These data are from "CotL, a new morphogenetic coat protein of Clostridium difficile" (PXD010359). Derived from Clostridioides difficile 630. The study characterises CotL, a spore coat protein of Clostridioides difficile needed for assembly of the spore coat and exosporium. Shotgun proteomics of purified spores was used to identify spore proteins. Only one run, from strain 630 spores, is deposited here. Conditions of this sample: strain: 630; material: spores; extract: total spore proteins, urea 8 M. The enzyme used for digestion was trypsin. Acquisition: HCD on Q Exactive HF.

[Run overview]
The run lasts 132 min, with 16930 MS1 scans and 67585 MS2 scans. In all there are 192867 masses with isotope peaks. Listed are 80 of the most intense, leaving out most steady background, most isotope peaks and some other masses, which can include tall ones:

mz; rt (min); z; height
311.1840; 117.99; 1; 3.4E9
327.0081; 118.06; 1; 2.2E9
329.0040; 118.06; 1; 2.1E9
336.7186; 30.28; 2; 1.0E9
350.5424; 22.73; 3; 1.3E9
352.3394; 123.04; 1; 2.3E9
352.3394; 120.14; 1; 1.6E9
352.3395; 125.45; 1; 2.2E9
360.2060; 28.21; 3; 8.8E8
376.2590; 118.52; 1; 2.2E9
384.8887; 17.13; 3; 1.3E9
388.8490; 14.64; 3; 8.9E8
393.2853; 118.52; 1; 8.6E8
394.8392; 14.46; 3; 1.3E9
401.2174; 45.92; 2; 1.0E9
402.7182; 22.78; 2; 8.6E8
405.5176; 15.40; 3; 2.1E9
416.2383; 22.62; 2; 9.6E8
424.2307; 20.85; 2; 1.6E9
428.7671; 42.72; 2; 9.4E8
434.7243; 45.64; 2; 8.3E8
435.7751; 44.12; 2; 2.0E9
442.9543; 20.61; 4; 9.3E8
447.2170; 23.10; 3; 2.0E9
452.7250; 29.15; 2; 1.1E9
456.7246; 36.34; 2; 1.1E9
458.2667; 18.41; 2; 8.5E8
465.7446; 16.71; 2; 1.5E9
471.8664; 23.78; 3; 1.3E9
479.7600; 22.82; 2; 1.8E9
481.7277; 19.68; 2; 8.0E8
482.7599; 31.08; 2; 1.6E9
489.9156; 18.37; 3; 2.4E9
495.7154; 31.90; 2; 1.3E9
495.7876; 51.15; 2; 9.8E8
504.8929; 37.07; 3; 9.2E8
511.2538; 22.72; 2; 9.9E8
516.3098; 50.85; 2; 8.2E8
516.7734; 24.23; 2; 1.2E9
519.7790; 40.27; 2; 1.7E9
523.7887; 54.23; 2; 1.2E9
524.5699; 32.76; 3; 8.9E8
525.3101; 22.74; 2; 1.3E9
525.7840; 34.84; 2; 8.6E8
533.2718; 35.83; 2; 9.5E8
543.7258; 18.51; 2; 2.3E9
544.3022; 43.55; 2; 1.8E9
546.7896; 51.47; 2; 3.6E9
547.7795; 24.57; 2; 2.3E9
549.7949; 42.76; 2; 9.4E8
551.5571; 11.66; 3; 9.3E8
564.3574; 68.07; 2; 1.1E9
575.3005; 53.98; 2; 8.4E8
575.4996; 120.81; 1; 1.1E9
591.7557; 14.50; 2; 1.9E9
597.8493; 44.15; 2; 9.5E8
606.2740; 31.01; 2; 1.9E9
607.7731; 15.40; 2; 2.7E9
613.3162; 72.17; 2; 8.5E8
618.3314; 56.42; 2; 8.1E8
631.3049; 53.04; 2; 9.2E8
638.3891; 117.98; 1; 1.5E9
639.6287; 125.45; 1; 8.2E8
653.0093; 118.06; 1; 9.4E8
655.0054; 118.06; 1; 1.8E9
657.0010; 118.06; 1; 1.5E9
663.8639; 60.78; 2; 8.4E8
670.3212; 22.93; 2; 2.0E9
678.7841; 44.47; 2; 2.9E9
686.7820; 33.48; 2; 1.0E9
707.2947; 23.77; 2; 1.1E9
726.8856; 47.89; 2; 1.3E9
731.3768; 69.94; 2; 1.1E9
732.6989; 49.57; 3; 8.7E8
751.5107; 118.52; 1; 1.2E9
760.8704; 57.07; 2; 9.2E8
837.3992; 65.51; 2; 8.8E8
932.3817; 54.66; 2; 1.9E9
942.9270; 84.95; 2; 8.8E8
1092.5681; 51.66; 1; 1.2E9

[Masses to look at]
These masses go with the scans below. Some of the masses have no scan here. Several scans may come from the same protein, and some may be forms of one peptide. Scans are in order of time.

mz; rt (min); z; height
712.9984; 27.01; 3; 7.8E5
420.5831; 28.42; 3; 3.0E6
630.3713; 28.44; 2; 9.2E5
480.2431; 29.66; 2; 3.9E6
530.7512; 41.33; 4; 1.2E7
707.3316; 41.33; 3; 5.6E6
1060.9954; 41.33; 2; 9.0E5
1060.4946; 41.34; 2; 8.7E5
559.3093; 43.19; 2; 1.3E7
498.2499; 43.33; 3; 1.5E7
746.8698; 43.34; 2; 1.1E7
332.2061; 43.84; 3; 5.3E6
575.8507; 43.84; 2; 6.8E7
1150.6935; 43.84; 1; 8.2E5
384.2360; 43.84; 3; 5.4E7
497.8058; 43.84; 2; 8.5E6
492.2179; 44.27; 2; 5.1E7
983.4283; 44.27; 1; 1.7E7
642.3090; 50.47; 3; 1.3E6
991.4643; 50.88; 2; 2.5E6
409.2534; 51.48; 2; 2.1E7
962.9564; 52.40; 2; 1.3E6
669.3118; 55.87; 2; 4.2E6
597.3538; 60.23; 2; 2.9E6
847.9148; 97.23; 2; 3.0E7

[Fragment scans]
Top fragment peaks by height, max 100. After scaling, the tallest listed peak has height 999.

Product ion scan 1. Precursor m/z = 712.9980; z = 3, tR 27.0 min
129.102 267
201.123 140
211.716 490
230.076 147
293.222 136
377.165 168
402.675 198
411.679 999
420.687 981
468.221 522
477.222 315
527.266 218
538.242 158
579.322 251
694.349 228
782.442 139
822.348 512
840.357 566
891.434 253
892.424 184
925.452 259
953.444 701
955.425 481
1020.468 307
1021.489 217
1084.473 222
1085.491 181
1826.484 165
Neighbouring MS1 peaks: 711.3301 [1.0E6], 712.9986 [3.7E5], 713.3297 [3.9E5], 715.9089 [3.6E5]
ID: HREDNTSIVENM(ox)DEFRK with an M+1 precursor
Probability: 99%
Fragment ions: y1-H2O 129.102, internal SI 201.123, internal DN 230.076, b6^2+ 377.165, b7-H2O^2+ 411.679, b7^2+ 420.687, b8-H2O^2+ 468.221, b8^2+ 477.222, b4 538.242, y4 579.322, y5 694.349, b7-H2O 822.348, b7 840.357, y7-CH4SO 891.434, b8 953.444, y7 955.425, y8-CH4SO 1020.468, y8 1084.473

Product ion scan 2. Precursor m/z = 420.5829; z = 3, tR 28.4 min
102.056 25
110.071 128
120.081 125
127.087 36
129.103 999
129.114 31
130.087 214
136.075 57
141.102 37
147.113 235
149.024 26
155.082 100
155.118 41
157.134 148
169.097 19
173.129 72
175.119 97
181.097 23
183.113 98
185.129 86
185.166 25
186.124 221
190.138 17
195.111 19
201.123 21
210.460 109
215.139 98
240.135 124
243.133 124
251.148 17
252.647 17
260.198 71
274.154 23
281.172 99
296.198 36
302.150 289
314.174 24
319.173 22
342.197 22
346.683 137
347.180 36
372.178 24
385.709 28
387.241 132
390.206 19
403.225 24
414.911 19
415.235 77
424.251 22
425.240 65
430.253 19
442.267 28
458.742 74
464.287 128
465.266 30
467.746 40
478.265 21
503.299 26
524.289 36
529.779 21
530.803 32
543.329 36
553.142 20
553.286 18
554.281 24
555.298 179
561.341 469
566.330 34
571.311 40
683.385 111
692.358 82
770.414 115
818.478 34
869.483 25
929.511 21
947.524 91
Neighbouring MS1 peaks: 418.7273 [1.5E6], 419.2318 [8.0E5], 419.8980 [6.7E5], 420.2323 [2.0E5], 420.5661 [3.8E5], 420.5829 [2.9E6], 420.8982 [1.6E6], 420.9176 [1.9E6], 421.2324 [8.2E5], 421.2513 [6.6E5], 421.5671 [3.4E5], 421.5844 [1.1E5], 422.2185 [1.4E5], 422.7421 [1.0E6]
ID: KALEEKPGFIK
Probability: 99%
Fragment ions: immonium E 102.056, immonium F 120.081, y1-H2O 129.103, y1-NH3 130.087, y1 147.113, b2-NH3 183.113, y2 260.198, y5^2+ 281.172, b3-NH3 296.198, internal PGF 302.150, internal ALE 314.174, internal LEE 372.178, prec-NH3^3+ 414.911, internal PGFI 415.235, b4-H2O 424.251, b4-NH3 425.240, b4 442.267, y4 464.287, y8-H2O^2+ 465.266, y9^2+ 530.803, b5-NH3 554.281, y5 561.341, y10^2+ 566.330, b5 571.311, y7 818.478, y8-H2O 929.511, y8 947.524

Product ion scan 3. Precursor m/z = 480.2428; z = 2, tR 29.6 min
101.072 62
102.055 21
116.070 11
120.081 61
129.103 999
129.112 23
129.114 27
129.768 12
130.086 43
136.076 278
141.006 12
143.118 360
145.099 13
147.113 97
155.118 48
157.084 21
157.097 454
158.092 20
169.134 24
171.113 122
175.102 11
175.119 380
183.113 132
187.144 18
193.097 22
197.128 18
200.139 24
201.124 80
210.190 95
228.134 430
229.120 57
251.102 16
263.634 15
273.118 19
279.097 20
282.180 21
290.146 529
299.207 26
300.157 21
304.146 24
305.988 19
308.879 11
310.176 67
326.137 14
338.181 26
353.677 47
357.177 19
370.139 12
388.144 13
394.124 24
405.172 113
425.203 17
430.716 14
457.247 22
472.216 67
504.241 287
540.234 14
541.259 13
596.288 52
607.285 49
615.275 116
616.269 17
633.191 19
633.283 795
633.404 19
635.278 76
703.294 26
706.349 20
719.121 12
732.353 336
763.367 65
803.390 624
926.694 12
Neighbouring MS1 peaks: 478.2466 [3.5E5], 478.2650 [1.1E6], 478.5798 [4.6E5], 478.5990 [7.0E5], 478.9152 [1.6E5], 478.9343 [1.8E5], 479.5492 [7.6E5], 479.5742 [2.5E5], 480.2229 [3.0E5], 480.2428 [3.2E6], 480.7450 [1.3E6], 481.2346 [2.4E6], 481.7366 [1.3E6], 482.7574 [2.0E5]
ID: GVAVEVDDR
Probability: 99%
Fragment ions: immonium E 102.055, a2 129.103, immonium R 129.114, internal VA-CO 143.118, b2 157.097, y1-NH3 158.092, internal VA 171.113, y1 175.119, a3 200.139, internal VE-CO 201.124, b3 228.134, internal VE 229.120, y2-NH3 273.118, y2 290.146, internal AVE 300.157, y3-NH3 388.144, y3 405.172, y4 504.241, y5-H2O 615.275, y5 633.283, y6 732.353, y7 803.390

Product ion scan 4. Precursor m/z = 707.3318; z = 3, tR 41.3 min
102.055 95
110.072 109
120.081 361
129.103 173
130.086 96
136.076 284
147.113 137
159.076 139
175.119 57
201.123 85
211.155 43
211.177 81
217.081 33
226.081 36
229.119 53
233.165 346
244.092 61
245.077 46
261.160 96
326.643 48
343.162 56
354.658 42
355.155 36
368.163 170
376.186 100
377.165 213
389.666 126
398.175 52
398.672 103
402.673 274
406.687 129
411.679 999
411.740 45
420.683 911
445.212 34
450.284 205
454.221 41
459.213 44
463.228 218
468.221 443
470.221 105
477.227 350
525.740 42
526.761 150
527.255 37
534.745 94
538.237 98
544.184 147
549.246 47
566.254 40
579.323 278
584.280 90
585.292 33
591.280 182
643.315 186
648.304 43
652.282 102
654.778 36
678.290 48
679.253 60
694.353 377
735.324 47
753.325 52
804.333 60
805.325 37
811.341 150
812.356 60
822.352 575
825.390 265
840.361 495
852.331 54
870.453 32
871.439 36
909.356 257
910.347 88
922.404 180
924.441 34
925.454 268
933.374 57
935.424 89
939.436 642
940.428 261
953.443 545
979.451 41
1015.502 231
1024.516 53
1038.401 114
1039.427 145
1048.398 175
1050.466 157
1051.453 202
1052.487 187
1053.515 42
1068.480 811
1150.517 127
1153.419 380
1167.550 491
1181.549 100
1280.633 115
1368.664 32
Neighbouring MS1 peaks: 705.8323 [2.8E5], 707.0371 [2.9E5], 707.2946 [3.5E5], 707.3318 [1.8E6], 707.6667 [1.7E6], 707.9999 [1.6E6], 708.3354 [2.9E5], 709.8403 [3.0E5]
ID: HREDNTSIVENMDEFRK
Probability: 99%
Fragment ions: immonium E 102.055, immonium H 110.072, immonium F 120.081, y1-H2O 129.103, y1-NH3 130.086, y1 147.113, internal SI 201.123, internal ED-CO 217.081, internal EN-H2O 226.081, internal VE 229.119, internal EN 244.092, internal ED 245.077, b5^2+ 326.643, internal VEN 343.162, b6-H2O^2+ 368.163, b6^2+ 377.165, b7-H2O^2+ 411.679, b7^2+ 420.683, y3 450.284, b8-H2O^2+ 468.221, y7^2+ 470.221, b8^2+ 477.227, y8-H2O^2+ 525.740, b9^2+ 526.761, y8^2+ 534.745, b4 538.237, y4 579.323, y9^2+ 584.280, b10^2+ 591.280, b11^2+ 648.304, b5 652.282, y5 694.353, b6-H2O 735.324, b6 753.325, b7-H2O 822.352, y6 825.390, b7 840.361, y7-NH3 922.404, a8 925.454, b8-H2O 935.424, y7 939.436, b8 953.443, y8-H2O 1050.466, y8-NH3 1051.453, y8 1068.480, y9-NH3 1150.517, y9 1167.550, b10 1181.549, y10 1280.633

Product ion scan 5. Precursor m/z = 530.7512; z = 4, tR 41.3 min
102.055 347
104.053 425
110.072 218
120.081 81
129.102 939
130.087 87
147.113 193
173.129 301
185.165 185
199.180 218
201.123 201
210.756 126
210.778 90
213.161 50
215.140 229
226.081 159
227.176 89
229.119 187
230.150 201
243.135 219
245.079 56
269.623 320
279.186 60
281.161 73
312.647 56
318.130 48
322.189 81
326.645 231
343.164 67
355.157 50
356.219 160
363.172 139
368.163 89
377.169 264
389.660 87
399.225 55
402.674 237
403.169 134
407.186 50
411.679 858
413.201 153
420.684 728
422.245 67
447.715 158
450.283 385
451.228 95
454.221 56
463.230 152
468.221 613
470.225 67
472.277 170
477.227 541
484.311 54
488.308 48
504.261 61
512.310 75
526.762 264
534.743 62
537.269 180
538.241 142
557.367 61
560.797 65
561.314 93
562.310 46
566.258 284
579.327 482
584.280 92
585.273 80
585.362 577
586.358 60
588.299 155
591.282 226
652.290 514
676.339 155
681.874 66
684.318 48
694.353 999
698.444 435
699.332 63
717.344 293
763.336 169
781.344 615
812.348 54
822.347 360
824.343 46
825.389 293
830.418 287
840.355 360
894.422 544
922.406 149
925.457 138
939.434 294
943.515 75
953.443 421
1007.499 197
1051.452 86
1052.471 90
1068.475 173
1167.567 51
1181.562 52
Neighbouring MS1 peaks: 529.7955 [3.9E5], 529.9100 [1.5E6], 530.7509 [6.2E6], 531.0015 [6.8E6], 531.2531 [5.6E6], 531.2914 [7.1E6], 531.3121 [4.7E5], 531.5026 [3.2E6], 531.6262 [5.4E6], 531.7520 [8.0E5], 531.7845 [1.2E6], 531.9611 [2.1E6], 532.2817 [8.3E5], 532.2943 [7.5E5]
Same neutral mass as scan 4, at another charge and at about the same time. Shared peaks include that scan's y4, y5, y6, y7, y7^2+, y8, y8^2+ and y9^2+.
ID: HREDNTSIVENMDEFRK
Probability: 99%
Fragment ions: immonium E 102.055, immonium M 104.053, immonium H 110.072, immonium F 120.081, y1-H2O 129.102, y1-NH3 130.087, y1 147.113, internal SI-CO 173.129, internal IV-CO 185.165, internal SI 201.123, internal IV 213.161, internal VE 229.119, internal ED 245.079, b4^2+ 269.623, y4-H2O^2+ 281.161, b5-NH3^2+ 318.130, b5^2+ 326.645, internal VEN 343.164, b6-H2O^2+ 368.163, b6^2+ 377.169, b7-H2O^2+ 411.679, y6^2+ 413.201, b7^2+ 420.684, y3 450.283, b8-H2O^2+ 468.221, y7^2+ 470.225, b8^2+ 477.227, b9^2+ 526.762, y8^2+ 534.743, b4 538.241, y4-H2O 561.314, y4 579.327, y9^2+ 584.280, b10^2+ 591.282, b5 652.290, y5-H2O 676.339, y5 694.353, b7-H2O 822.347, y6 825.389, b7 840.355, y7-NH3 922.406, a8 925.457, y7 939.434, b8 953.443, y8-NH3 1051.452, y8 1068.475, b10 1181.562
Apparently also in the isolation window: TKELIILEDDM(ox)KK (3+), giving b2 230.150, y3 422.245, b4 472.277, y4 537.269, b5 585.362, b6 698.444, y6 781.344, y7 894.422

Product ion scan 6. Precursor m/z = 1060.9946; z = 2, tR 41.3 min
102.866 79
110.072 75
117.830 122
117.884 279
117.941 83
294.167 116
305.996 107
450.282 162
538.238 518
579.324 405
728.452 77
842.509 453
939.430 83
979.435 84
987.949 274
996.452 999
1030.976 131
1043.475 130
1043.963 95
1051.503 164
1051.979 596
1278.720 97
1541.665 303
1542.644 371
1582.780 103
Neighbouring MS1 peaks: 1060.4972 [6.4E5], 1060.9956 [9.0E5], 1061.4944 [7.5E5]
ID: HREDNTSIVENMDEFRK with an M+1 precursor
Probability: 90%
Fragment ions: immonium H 110.072, b2 294.167, y3 450.282, b4 538.238, y4 579.324, y7 939.430, prec-H2O^2+ 1051.503, prec-NH3^2+ 1051.979, b13 1541.665

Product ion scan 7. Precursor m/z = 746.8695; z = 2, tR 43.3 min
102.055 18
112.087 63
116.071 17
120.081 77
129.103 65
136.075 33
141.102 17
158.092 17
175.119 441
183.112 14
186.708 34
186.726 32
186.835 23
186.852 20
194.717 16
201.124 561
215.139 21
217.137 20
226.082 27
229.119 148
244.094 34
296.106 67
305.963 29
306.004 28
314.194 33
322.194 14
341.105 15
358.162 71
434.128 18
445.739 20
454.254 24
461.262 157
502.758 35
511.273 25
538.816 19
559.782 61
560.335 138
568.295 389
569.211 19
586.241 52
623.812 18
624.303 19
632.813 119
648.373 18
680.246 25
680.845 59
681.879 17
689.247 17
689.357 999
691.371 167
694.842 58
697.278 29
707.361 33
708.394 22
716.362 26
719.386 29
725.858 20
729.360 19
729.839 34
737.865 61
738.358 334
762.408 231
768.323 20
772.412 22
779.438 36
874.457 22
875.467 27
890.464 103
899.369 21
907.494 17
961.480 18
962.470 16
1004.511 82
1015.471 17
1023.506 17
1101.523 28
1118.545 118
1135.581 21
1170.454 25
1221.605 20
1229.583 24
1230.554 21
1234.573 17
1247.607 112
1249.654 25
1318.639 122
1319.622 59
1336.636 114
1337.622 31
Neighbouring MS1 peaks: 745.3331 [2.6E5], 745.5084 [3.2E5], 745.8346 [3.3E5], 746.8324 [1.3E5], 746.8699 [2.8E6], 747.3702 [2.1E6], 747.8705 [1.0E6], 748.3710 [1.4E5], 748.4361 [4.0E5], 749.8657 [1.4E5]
ID: DIENNQAMVFRR
Probability: 99%
Fragment ions: immonium E 102.055, immonium R-NH3 112.087, immonium F 120.081, y1-NH3 158.092, y1 175.119, a2 201.124, internal EN-H2O 226.082, b2 229.119, internal EN 244.094, y2-NH3 314.194, b3 358.162, y7-NH3^2+ 445.739, y7^2+ 454.254, y3-NH3 461.262, y8-NH3^2+ 502.758, y8^2+ 511.273, y9-NH3^2+ 559.782, y4-NH3 560.335, y9^2+ 568.295, b5 586.241, y10-H2O^2+ 623.812, y10-NH3^2+ 624.303, y10^2+ 632.813, y11-NH3^2+ 680.845, y11^2+ 689.357, y5-NH3 691.371, b6-NH3 697.278, y5 708.394, prec-H2O^2+ 737.865, prec-NH3^2+ 738.358, y6-NH3 762.408, b7-NH3 768.323, y6 779.438, y7-NH3 890.464, b8-NH3 899.369, y7 907.494, y8-NH3 1004.511, y9-NH3 1118.545, y9 1135.581, y10-NH3 1247.607, b11 1318.639

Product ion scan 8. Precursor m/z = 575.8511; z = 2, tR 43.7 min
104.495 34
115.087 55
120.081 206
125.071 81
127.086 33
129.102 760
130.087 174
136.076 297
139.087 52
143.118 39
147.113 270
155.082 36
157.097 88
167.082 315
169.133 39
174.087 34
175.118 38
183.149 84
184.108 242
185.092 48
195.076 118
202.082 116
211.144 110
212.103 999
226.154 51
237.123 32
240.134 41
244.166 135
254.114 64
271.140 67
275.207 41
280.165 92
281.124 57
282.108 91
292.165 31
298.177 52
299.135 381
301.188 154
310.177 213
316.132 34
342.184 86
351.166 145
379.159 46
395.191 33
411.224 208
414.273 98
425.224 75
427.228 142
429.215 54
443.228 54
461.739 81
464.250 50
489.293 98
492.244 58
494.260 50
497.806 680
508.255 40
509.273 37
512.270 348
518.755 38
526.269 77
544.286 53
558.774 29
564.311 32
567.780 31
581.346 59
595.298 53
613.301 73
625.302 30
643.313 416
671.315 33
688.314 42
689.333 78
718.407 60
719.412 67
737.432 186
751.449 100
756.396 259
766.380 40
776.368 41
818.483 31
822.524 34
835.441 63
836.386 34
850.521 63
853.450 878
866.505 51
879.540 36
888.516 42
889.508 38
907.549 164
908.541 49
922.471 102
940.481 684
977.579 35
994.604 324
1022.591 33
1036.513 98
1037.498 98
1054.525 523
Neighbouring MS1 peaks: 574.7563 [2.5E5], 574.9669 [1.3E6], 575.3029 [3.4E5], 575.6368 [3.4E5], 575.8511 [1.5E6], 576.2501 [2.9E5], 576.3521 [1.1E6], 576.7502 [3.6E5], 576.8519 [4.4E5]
ID: GVPVRVEIGPK
Probability: 99%
Fragment ions: a2 129.102, y1-NH3 130.087, b2-H2O 139.087, y1 147.113, b2 157.097, a3 226.154, y2 244.166, y3 301.188, y4 414.273, y9-NH3^2+ 489.293, y9^2+ 497.806, b7 737.432, a8 822.524, b8 850.521, y8-H2O 879.540, y9-NH3 977.579, y9 994.604

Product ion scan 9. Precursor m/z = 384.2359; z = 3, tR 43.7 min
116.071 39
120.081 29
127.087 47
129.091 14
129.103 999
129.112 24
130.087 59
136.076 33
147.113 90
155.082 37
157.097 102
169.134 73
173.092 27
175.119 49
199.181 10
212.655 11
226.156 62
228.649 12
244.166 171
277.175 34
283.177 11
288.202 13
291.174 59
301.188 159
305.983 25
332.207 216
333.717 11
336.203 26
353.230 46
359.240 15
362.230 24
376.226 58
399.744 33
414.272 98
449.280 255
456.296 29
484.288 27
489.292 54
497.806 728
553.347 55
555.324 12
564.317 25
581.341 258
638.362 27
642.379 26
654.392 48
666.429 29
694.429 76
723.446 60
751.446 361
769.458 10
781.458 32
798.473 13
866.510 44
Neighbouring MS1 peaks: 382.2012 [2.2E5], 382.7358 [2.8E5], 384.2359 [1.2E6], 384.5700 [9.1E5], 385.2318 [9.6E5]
Same neutral mass as scan 8, in a different charge state and at about the same time. Shared peaks include that scan's b2, y1, y2, y3, y4 and y9^2+.
ID: GVPVRVEIGPK
Probability: 99%
Fragment ions: internal GP-CO 127.087, a2 129.103, immonium R 129.112, y1-NH3 130.087, y1 147.113, internal GP 155.082, b2 157.097, a3 226.156, y2 244.166, y3-H2O 283.177, y3 301.188, y9^3+ 332.207, internal PVR 353.230, y7^2+ 399.744, y4 414.272, y8^2+ 449.280, internal VRVE 484.288, y9-NH3^2+ 489.292, y9^2+ 497.806, internal PVRVE 581.341, y6 642.379, internal PVRVEI 694.429, y7-NH3 781.458

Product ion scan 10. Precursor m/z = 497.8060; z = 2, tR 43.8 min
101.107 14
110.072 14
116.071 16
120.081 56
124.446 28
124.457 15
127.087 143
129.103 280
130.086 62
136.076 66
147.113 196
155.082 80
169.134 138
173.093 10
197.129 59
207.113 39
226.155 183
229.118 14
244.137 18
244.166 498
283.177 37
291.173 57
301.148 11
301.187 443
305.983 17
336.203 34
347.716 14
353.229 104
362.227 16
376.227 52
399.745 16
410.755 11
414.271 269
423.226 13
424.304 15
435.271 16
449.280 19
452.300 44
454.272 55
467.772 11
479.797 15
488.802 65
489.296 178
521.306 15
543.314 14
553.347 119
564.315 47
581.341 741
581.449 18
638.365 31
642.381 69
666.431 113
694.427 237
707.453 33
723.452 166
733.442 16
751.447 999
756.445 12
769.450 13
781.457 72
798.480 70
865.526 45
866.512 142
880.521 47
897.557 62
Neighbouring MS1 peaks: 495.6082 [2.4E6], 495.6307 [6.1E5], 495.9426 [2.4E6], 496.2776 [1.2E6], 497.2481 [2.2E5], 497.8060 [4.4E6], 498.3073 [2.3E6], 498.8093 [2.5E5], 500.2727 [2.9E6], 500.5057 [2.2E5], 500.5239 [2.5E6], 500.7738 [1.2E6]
Relative to scan 9, the neutral mass is about 156.09 Da lighter. The two peak together, so the shorter may have broken off the longer in the ion source. The peaks in common include scan 9's y1, y2, y3, y4, y6, y7^2+ and y8^2+.
ID: PVRVEIGPK
Probability: 99%
Fragment ions: immonium K 101.107, internal GP-CO 127.087, y1-H2O 129.103, y1-NH3 130.086, y1 147.113, internal GP 155.082, a2 169.134, b2 197.129, y2-H2O 226.155, internal VE 229.118, y2 244.166, y3-H2O 283.177, b5^2+ 291.173, y3 301.187, b3-NH3 336.203, b6^2+ 347.716, b3 353.229, b7^2+ 376.227, y7^2+ 399.745, y4 414.271, a4 424.304, b4-NH3 435.271, y8^2+ 449.280, b4 452.300, prec-H2O^2+ 488.802, prec-NH3^2+ 489.296, y5 543.314, a5 553.347, b5-NH3 564.315, b5 581.341, y6 642.381, a6 666.431, b6 694.427, a7 723.452, b7-H2O 733.442, b7 751.447, y7-NH3 781.457, y7 798.480, y8-NH3 880.521, y8 897.557

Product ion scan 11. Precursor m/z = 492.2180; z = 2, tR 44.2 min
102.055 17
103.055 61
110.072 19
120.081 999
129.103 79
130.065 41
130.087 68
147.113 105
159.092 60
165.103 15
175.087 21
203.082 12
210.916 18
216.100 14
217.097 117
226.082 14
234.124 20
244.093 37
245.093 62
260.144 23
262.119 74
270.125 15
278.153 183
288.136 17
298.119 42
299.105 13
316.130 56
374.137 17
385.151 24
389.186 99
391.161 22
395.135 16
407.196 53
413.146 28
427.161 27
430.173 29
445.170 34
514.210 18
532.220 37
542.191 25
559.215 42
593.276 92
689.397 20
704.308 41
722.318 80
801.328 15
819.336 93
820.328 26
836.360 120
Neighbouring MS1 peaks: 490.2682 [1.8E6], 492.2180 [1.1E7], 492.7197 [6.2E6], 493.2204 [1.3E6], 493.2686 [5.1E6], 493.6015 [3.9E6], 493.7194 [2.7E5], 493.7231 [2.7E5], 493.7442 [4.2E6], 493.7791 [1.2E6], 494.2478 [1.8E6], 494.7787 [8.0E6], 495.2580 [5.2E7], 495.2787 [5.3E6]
ID: FNEWEMK
Probability: 99%
Fragment ions: immonium E 102.055, immonium F 120.081, y1-H2O 129.103, y1-NH3 130.087, y1 147.113, immonium W 159.092, internal NE-CO 216.100, internal NE-H2O 226.082, a2 234.124, internal NE 244.093, b2-NH3 245.093, y2-H2O 260.144, b2 262.119, y2 278.153, y4-H2O^2+ 288.136, internal EW-H2O 298.119, internal EW 316.130, b3-NH3 374.137, y3-H2O 389.186, b3 391.161, y3 407.196, internal EWE-H2O 427.161, internal NEW 430.173, internal EWE 445.170, internal NEWE 559.215, y4 593.276, y5-H2O 704.308, y5 722.318, y6-NH3 819.336, y6 836.360

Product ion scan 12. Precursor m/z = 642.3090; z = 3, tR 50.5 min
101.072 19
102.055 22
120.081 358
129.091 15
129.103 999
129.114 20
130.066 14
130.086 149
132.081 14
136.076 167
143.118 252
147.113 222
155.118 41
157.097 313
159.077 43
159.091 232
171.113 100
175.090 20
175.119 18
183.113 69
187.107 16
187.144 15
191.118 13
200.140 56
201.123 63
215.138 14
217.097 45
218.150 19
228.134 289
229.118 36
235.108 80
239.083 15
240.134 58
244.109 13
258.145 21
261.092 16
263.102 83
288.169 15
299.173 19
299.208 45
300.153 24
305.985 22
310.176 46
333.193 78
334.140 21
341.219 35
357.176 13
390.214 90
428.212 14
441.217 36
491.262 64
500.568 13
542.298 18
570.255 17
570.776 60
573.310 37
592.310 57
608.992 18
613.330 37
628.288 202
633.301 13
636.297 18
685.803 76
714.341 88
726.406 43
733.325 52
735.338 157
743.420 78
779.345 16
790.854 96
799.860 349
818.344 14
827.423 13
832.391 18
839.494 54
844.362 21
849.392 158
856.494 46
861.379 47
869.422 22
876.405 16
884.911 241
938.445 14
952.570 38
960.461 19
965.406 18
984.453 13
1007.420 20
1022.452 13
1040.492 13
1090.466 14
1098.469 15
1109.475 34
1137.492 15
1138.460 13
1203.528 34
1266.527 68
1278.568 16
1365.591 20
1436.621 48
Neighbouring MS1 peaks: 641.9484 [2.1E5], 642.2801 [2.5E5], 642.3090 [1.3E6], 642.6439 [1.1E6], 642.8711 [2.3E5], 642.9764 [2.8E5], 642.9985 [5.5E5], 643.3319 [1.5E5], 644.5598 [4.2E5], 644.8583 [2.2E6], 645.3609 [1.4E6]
ID: GVAVEVDDRDNYTTGWK
Probability: 99%
Fragment ions: immonium E 102.055, a2 129.103, immonium R 129.114, y1-NH3 130.086, immonium Y 136.076, internal VA-CO 143.118, y1 147.113, b2 157.097, internal TG 159.077, immonium W 159.091, internal VA 171.113, a3 200.140, internal VE-CO 201.123, b3 228.134, internal VE 229.118, internal GW 244.109, internal AVE 300.153, y2 333.193, y3 390.214, y4 491.262, y9^2+ 570.776, y5 592.310, y10^2+ 628.288, y11^2+ 685.803, y12^2+ 735.338, y13-H2O^2+ 790.854, y13^2+ 799.860, y14^2+ 849.392, y7 869.422, y15-NH3^2+ 876.405, y15^2+ 884.911, y8 984.453
Apparently also in the isolation window: FDAMEKNEVQYEMYK (3+), giving b2 263.102, y2 310.176, b3 334.140, y3 441.217, y5 733.325, y6 861.379, b8 965.406

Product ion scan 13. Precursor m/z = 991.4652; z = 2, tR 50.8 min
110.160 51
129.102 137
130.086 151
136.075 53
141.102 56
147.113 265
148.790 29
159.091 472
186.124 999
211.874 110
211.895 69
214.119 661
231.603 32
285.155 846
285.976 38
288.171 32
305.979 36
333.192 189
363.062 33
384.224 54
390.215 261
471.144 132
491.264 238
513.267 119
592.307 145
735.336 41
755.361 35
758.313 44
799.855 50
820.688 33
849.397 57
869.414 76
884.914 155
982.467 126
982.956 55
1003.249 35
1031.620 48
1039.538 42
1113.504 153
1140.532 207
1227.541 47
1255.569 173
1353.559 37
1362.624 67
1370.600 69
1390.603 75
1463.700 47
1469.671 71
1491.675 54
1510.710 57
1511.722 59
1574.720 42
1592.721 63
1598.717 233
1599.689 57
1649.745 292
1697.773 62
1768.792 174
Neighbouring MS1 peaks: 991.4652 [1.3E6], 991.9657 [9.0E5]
Against scan 12, the neutral mass is about 57.01 Da heavier. Shared peaks include that scan's y3, y4, y5, y7, y12^2+, y13^2+, y14^2+ and y15^2+.
ID: (cam)-GVAVEVDDRDNYTTGWK
Probability: 70%
Other possibilities: none of these, 30%
Fragment ions: y1-H2O 129.102, y1-NH3 130.086, immonium Y 136.075, y1 147.113, immonium W 159.091, a2 186.124, b2 214.119, b3 285.155, y2 333.192, b4 384.224, y3 390.215, y4 491.264, b5 513.267, y5 592.307, y12^2+ 735.336, y6 755.361, y13^2+ 799.855, y14^2+ 849.397, y7 869.414, y15^2+ 884.914, prec-H2O^2+ 982.467, prec-NH3^2+ 982.956, b10 1113.504, y9 1140.532, b11 1227.541, y10 1255.569, y11-NH3 1353.559, a12 1362.624, y11 1370.600, b12 1390.603, y12 1469.671, b13 1491.675, b14-H2O 1574.720, b14 1592.721, y13 1598.717, b15 1649.745, y14 1697.773, y15 1768.792

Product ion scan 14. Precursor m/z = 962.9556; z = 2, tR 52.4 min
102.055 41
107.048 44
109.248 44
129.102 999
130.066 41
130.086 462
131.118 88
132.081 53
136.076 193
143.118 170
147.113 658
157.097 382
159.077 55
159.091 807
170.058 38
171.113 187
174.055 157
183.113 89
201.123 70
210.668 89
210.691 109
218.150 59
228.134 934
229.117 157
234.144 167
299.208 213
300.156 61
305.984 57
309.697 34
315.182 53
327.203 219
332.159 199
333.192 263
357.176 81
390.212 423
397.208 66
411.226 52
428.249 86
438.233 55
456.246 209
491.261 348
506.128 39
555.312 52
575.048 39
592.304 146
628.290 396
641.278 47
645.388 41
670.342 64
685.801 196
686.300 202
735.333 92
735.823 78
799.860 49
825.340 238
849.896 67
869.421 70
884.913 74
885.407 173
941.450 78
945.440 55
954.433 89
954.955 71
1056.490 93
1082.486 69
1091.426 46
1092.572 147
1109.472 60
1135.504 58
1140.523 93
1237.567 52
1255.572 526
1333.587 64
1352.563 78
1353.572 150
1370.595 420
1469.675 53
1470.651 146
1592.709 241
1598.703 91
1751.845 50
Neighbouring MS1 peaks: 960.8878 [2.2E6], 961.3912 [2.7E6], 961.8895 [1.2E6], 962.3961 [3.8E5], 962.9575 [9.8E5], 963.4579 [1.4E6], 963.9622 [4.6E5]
Same neutral mass as scan 12, at another charge, but 2 min later. Shared peaks include scan 12's y4, y5, y7, y10^2+, y11^2+, y12^2+, y13^2+ and y15^2+.
ID: GVAVEVDDRDNYTTGWK
Probability: 99%
Fragment ions: immonium E 102.055, a2 129.102, y1-NH3 130.086, immonium Y 136.076, internal VA-CO 143.118, y1 147.113, b2 157.097, internal TG 159.077, immonium W 159.091, internal VA 171.113, internal VE-CO 201.123, b3 228.134, internal VE 229.117, a4 299.208, internal AVE 300.156, y2-H2O 315.182, b4 327.203, y2 333.192, y3 390.212, a5 428.249, b5-H2O 438.233, b5 456.246, y4 491.261, b6 555.312, y5 592.304, y10^2+ 628.290, b7 670.342, y11^2+ 685.801, y11^2+ isotope 686.300, y12^2+ 735.333, y13^2+ 799.860, y7 869.421, y15^2+ 884.913, prec-NH3^2+ 954.433, b10 1056.490, y9 1140.523, y10-H2O 1237.567, y10 1255.572, b12 1333.587, y11-H2O 1352.563, y11-NH3 1353.572, y11 1370.595, y12 1469.675, b15 1592.709, y13 1598.703

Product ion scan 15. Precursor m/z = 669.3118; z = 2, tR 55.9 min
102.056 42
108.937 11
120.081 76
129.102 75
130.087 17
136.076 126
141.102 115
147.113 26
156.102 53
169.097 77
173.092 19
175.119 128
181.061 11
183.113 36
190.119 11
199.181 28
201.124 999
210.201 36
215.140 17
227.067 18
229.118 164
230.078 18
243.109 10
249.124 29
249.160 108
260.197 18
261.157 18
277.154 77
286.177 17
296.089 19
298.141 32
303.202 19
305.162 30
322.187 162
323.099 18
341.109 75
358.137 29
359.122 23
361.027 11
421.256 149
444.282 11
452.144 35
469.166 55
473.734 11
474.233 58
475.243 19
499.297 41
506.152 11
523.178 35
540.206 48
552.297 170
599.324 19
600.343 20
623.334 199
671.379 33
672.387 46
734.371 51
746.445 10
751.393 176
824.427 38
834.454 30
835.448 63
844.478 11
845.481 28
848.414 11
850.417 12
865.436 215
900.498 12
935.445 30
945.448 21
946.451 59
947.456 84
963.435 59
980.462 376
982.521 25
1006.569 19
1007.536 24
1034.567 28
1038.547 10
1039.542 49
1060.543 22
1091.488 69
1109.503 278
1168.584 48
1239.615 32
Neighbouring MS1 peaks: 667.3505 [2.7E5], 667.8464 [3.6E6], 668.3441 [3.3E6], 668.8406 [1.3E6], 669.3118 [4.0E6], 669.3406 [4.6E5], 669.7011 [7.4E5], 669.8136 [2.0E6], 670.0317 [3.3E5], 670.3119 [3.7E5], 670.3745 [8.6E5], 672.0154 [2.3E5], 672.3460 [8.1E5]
Relative to scan 7, the neutral mass is about 155.12 Da lighter. The peaks in common include that scan's b2 and y1. Shifted by that mass: scan 7's y9 to 980.462 (y8 here).
ID: DIEN(deam)NQAMVFR
Probability: 99%
Fragment ions: immonium E 102.056, immonium F 120.081, y1 175.119, a2 201.124, b2 229.118, internal N(deam)N 230.078, internal NQ 243.109, y2-NH3 305.162, y2 322.187, internal EN(deam)N-H2O 341.109, internal N(deam)NQ 358.137, internal EN(deam)N 359.122, y3 421.256, y4 552.297, y5 623.334, y6-NH3 734.371, y6 751.393, y7-NH3 848.414, y7 865.436, y8-NH3 963.435, y8 980.462, y9-H2O 1091.488, y9 1109.503

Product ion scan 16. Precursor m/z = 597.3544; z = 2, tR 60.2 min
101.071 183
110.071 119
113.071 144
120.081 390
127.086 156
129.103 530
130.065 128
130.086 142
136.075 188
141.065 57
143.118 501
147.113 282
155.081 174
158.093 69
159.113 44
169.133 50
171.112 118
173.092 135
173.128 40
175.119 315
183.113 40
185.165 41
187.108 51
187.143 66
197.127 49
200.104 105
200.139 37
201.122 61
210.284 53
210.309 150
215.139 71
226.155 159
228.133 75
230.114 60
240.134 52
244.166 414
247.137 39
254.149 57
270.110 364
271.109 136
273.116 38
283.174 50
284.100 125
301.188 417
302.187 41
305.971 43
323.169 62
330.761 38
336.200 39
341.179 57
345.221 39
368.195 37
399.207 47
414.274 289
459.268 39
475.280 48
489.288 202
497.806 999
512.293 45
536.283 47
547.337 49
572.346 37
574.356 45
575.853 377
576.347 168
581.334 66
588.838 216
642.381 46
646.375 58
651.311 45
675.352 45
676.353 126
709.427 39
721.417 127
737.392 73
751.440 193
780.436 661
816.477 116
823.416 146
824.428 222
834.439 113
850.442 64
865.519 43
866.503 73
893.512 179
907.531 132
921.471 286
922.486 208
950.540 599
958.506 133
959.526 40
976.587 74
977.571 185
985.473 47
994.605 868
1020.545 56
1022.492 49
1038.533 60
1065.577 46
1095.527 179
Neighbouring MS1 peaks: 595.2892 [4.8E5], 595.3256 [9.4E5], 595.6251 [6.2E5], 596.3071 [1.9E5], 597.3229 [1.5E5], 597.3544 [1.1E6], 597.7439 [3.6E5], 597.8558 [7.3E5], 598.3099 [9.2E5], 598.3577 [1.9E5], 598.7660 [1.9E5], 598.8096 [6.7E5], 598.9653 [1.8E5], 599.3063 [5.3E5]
Against scan 8, this peptide measures about 43.01 Da heavier. Recurring here: scan 8's y1, y2, y3, y4, y9 and y9^2+. Moved by the same mass: that scan's b2 to 200.104, b7 to 780.436, b8 to 893.512.
ID: (carb)-GVPVRVEIGPK
Probability: 85%
Other possibilities: none of these, 15%
Fragment ions: y1-H2O 129.103, y1-NH3 130.086, y1 147.113, b2 200.104, y2-H2O 226.155, y2 244.166, y3-H2O 283.174, y3 301.188, y4 414.274, y9-NH3^2+ 489.288, y9^2+ 497.806, y10^2+ 547.337, prec-NH3^2+ 588.838, y6 642.381, b7 780.436, b8 893.512, b9 950.540, y9-H2O 976.587, y9-NH3 977.571, y9 994.605

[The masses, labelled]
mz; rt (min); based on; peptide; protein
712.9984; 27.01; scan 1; HREDNTSIVENM(ox)DEFRK with an M+1 precursor; proS2
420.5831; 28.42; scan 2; KALEEKPGFIK; proS2
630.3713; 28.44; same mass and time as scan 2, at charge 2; KALEEKPGFIK; proS2
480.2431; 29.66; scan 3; GVAVEVDDR; proS2
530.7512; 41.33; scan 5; HREDNTSIVENMDEFRK; proS2
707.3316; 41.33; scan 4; HREDNTSIVENMDEFRK; proS2
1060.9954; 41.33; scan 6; HREDNTSIVENMDEFRK with an M+1 precursor; proS2
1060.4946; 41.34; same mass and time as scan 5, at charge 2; HREDNTSIVENMDEFRK; proS2
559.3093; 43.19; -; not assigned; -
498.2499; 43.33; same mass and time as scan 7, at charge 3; DIENNQAMVFRR; proS2
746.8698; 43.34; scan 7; DIENNQAMVFRR; proS2
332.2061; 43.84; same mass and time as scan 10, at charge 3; PVRVEIGPK; proS2
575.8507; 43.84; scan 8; GVPVRVEIGPK; proS2
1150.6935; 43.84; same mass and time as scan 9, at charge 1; GVPVRVEIGPK; proS2
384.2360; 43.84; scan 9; GVPVRVEIGPK; proS2
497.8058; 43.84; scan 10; PVRVEIGPK; proS2
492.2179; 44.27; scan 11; FNEWEMK; proS2
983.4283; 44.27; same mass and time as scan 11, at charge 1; FNEWEMK; proS2
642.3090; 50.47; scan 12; GVAVEVDDRDNYTTGWK; proS2
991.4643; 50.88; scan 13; (cam)-GVAVEVDDRDNYTTGWK (uncertain); proS2, if the peptide is right
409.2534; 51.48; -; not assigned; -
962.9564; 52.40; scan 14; GVAVEVDDRDNYTTGWK; proS2
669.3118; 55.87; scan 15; DIEN(deam)NQAMVFR; proS2
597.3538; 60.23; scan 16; (carb)-GVPVRVEIGPK; proS2
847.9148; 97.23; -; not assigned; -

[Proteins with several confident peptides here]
- Scans 1, 2, 3, 4, 5, 6, 7, 8, 9, 10, 11, 12, 14, 15 and 16: 9 peptides of Proline--tRNA ligase 2 (proS2, Q18CD7). These scans cover residues 322-368 and 403-429 of its 481 residues. Scan 13 may belong here too.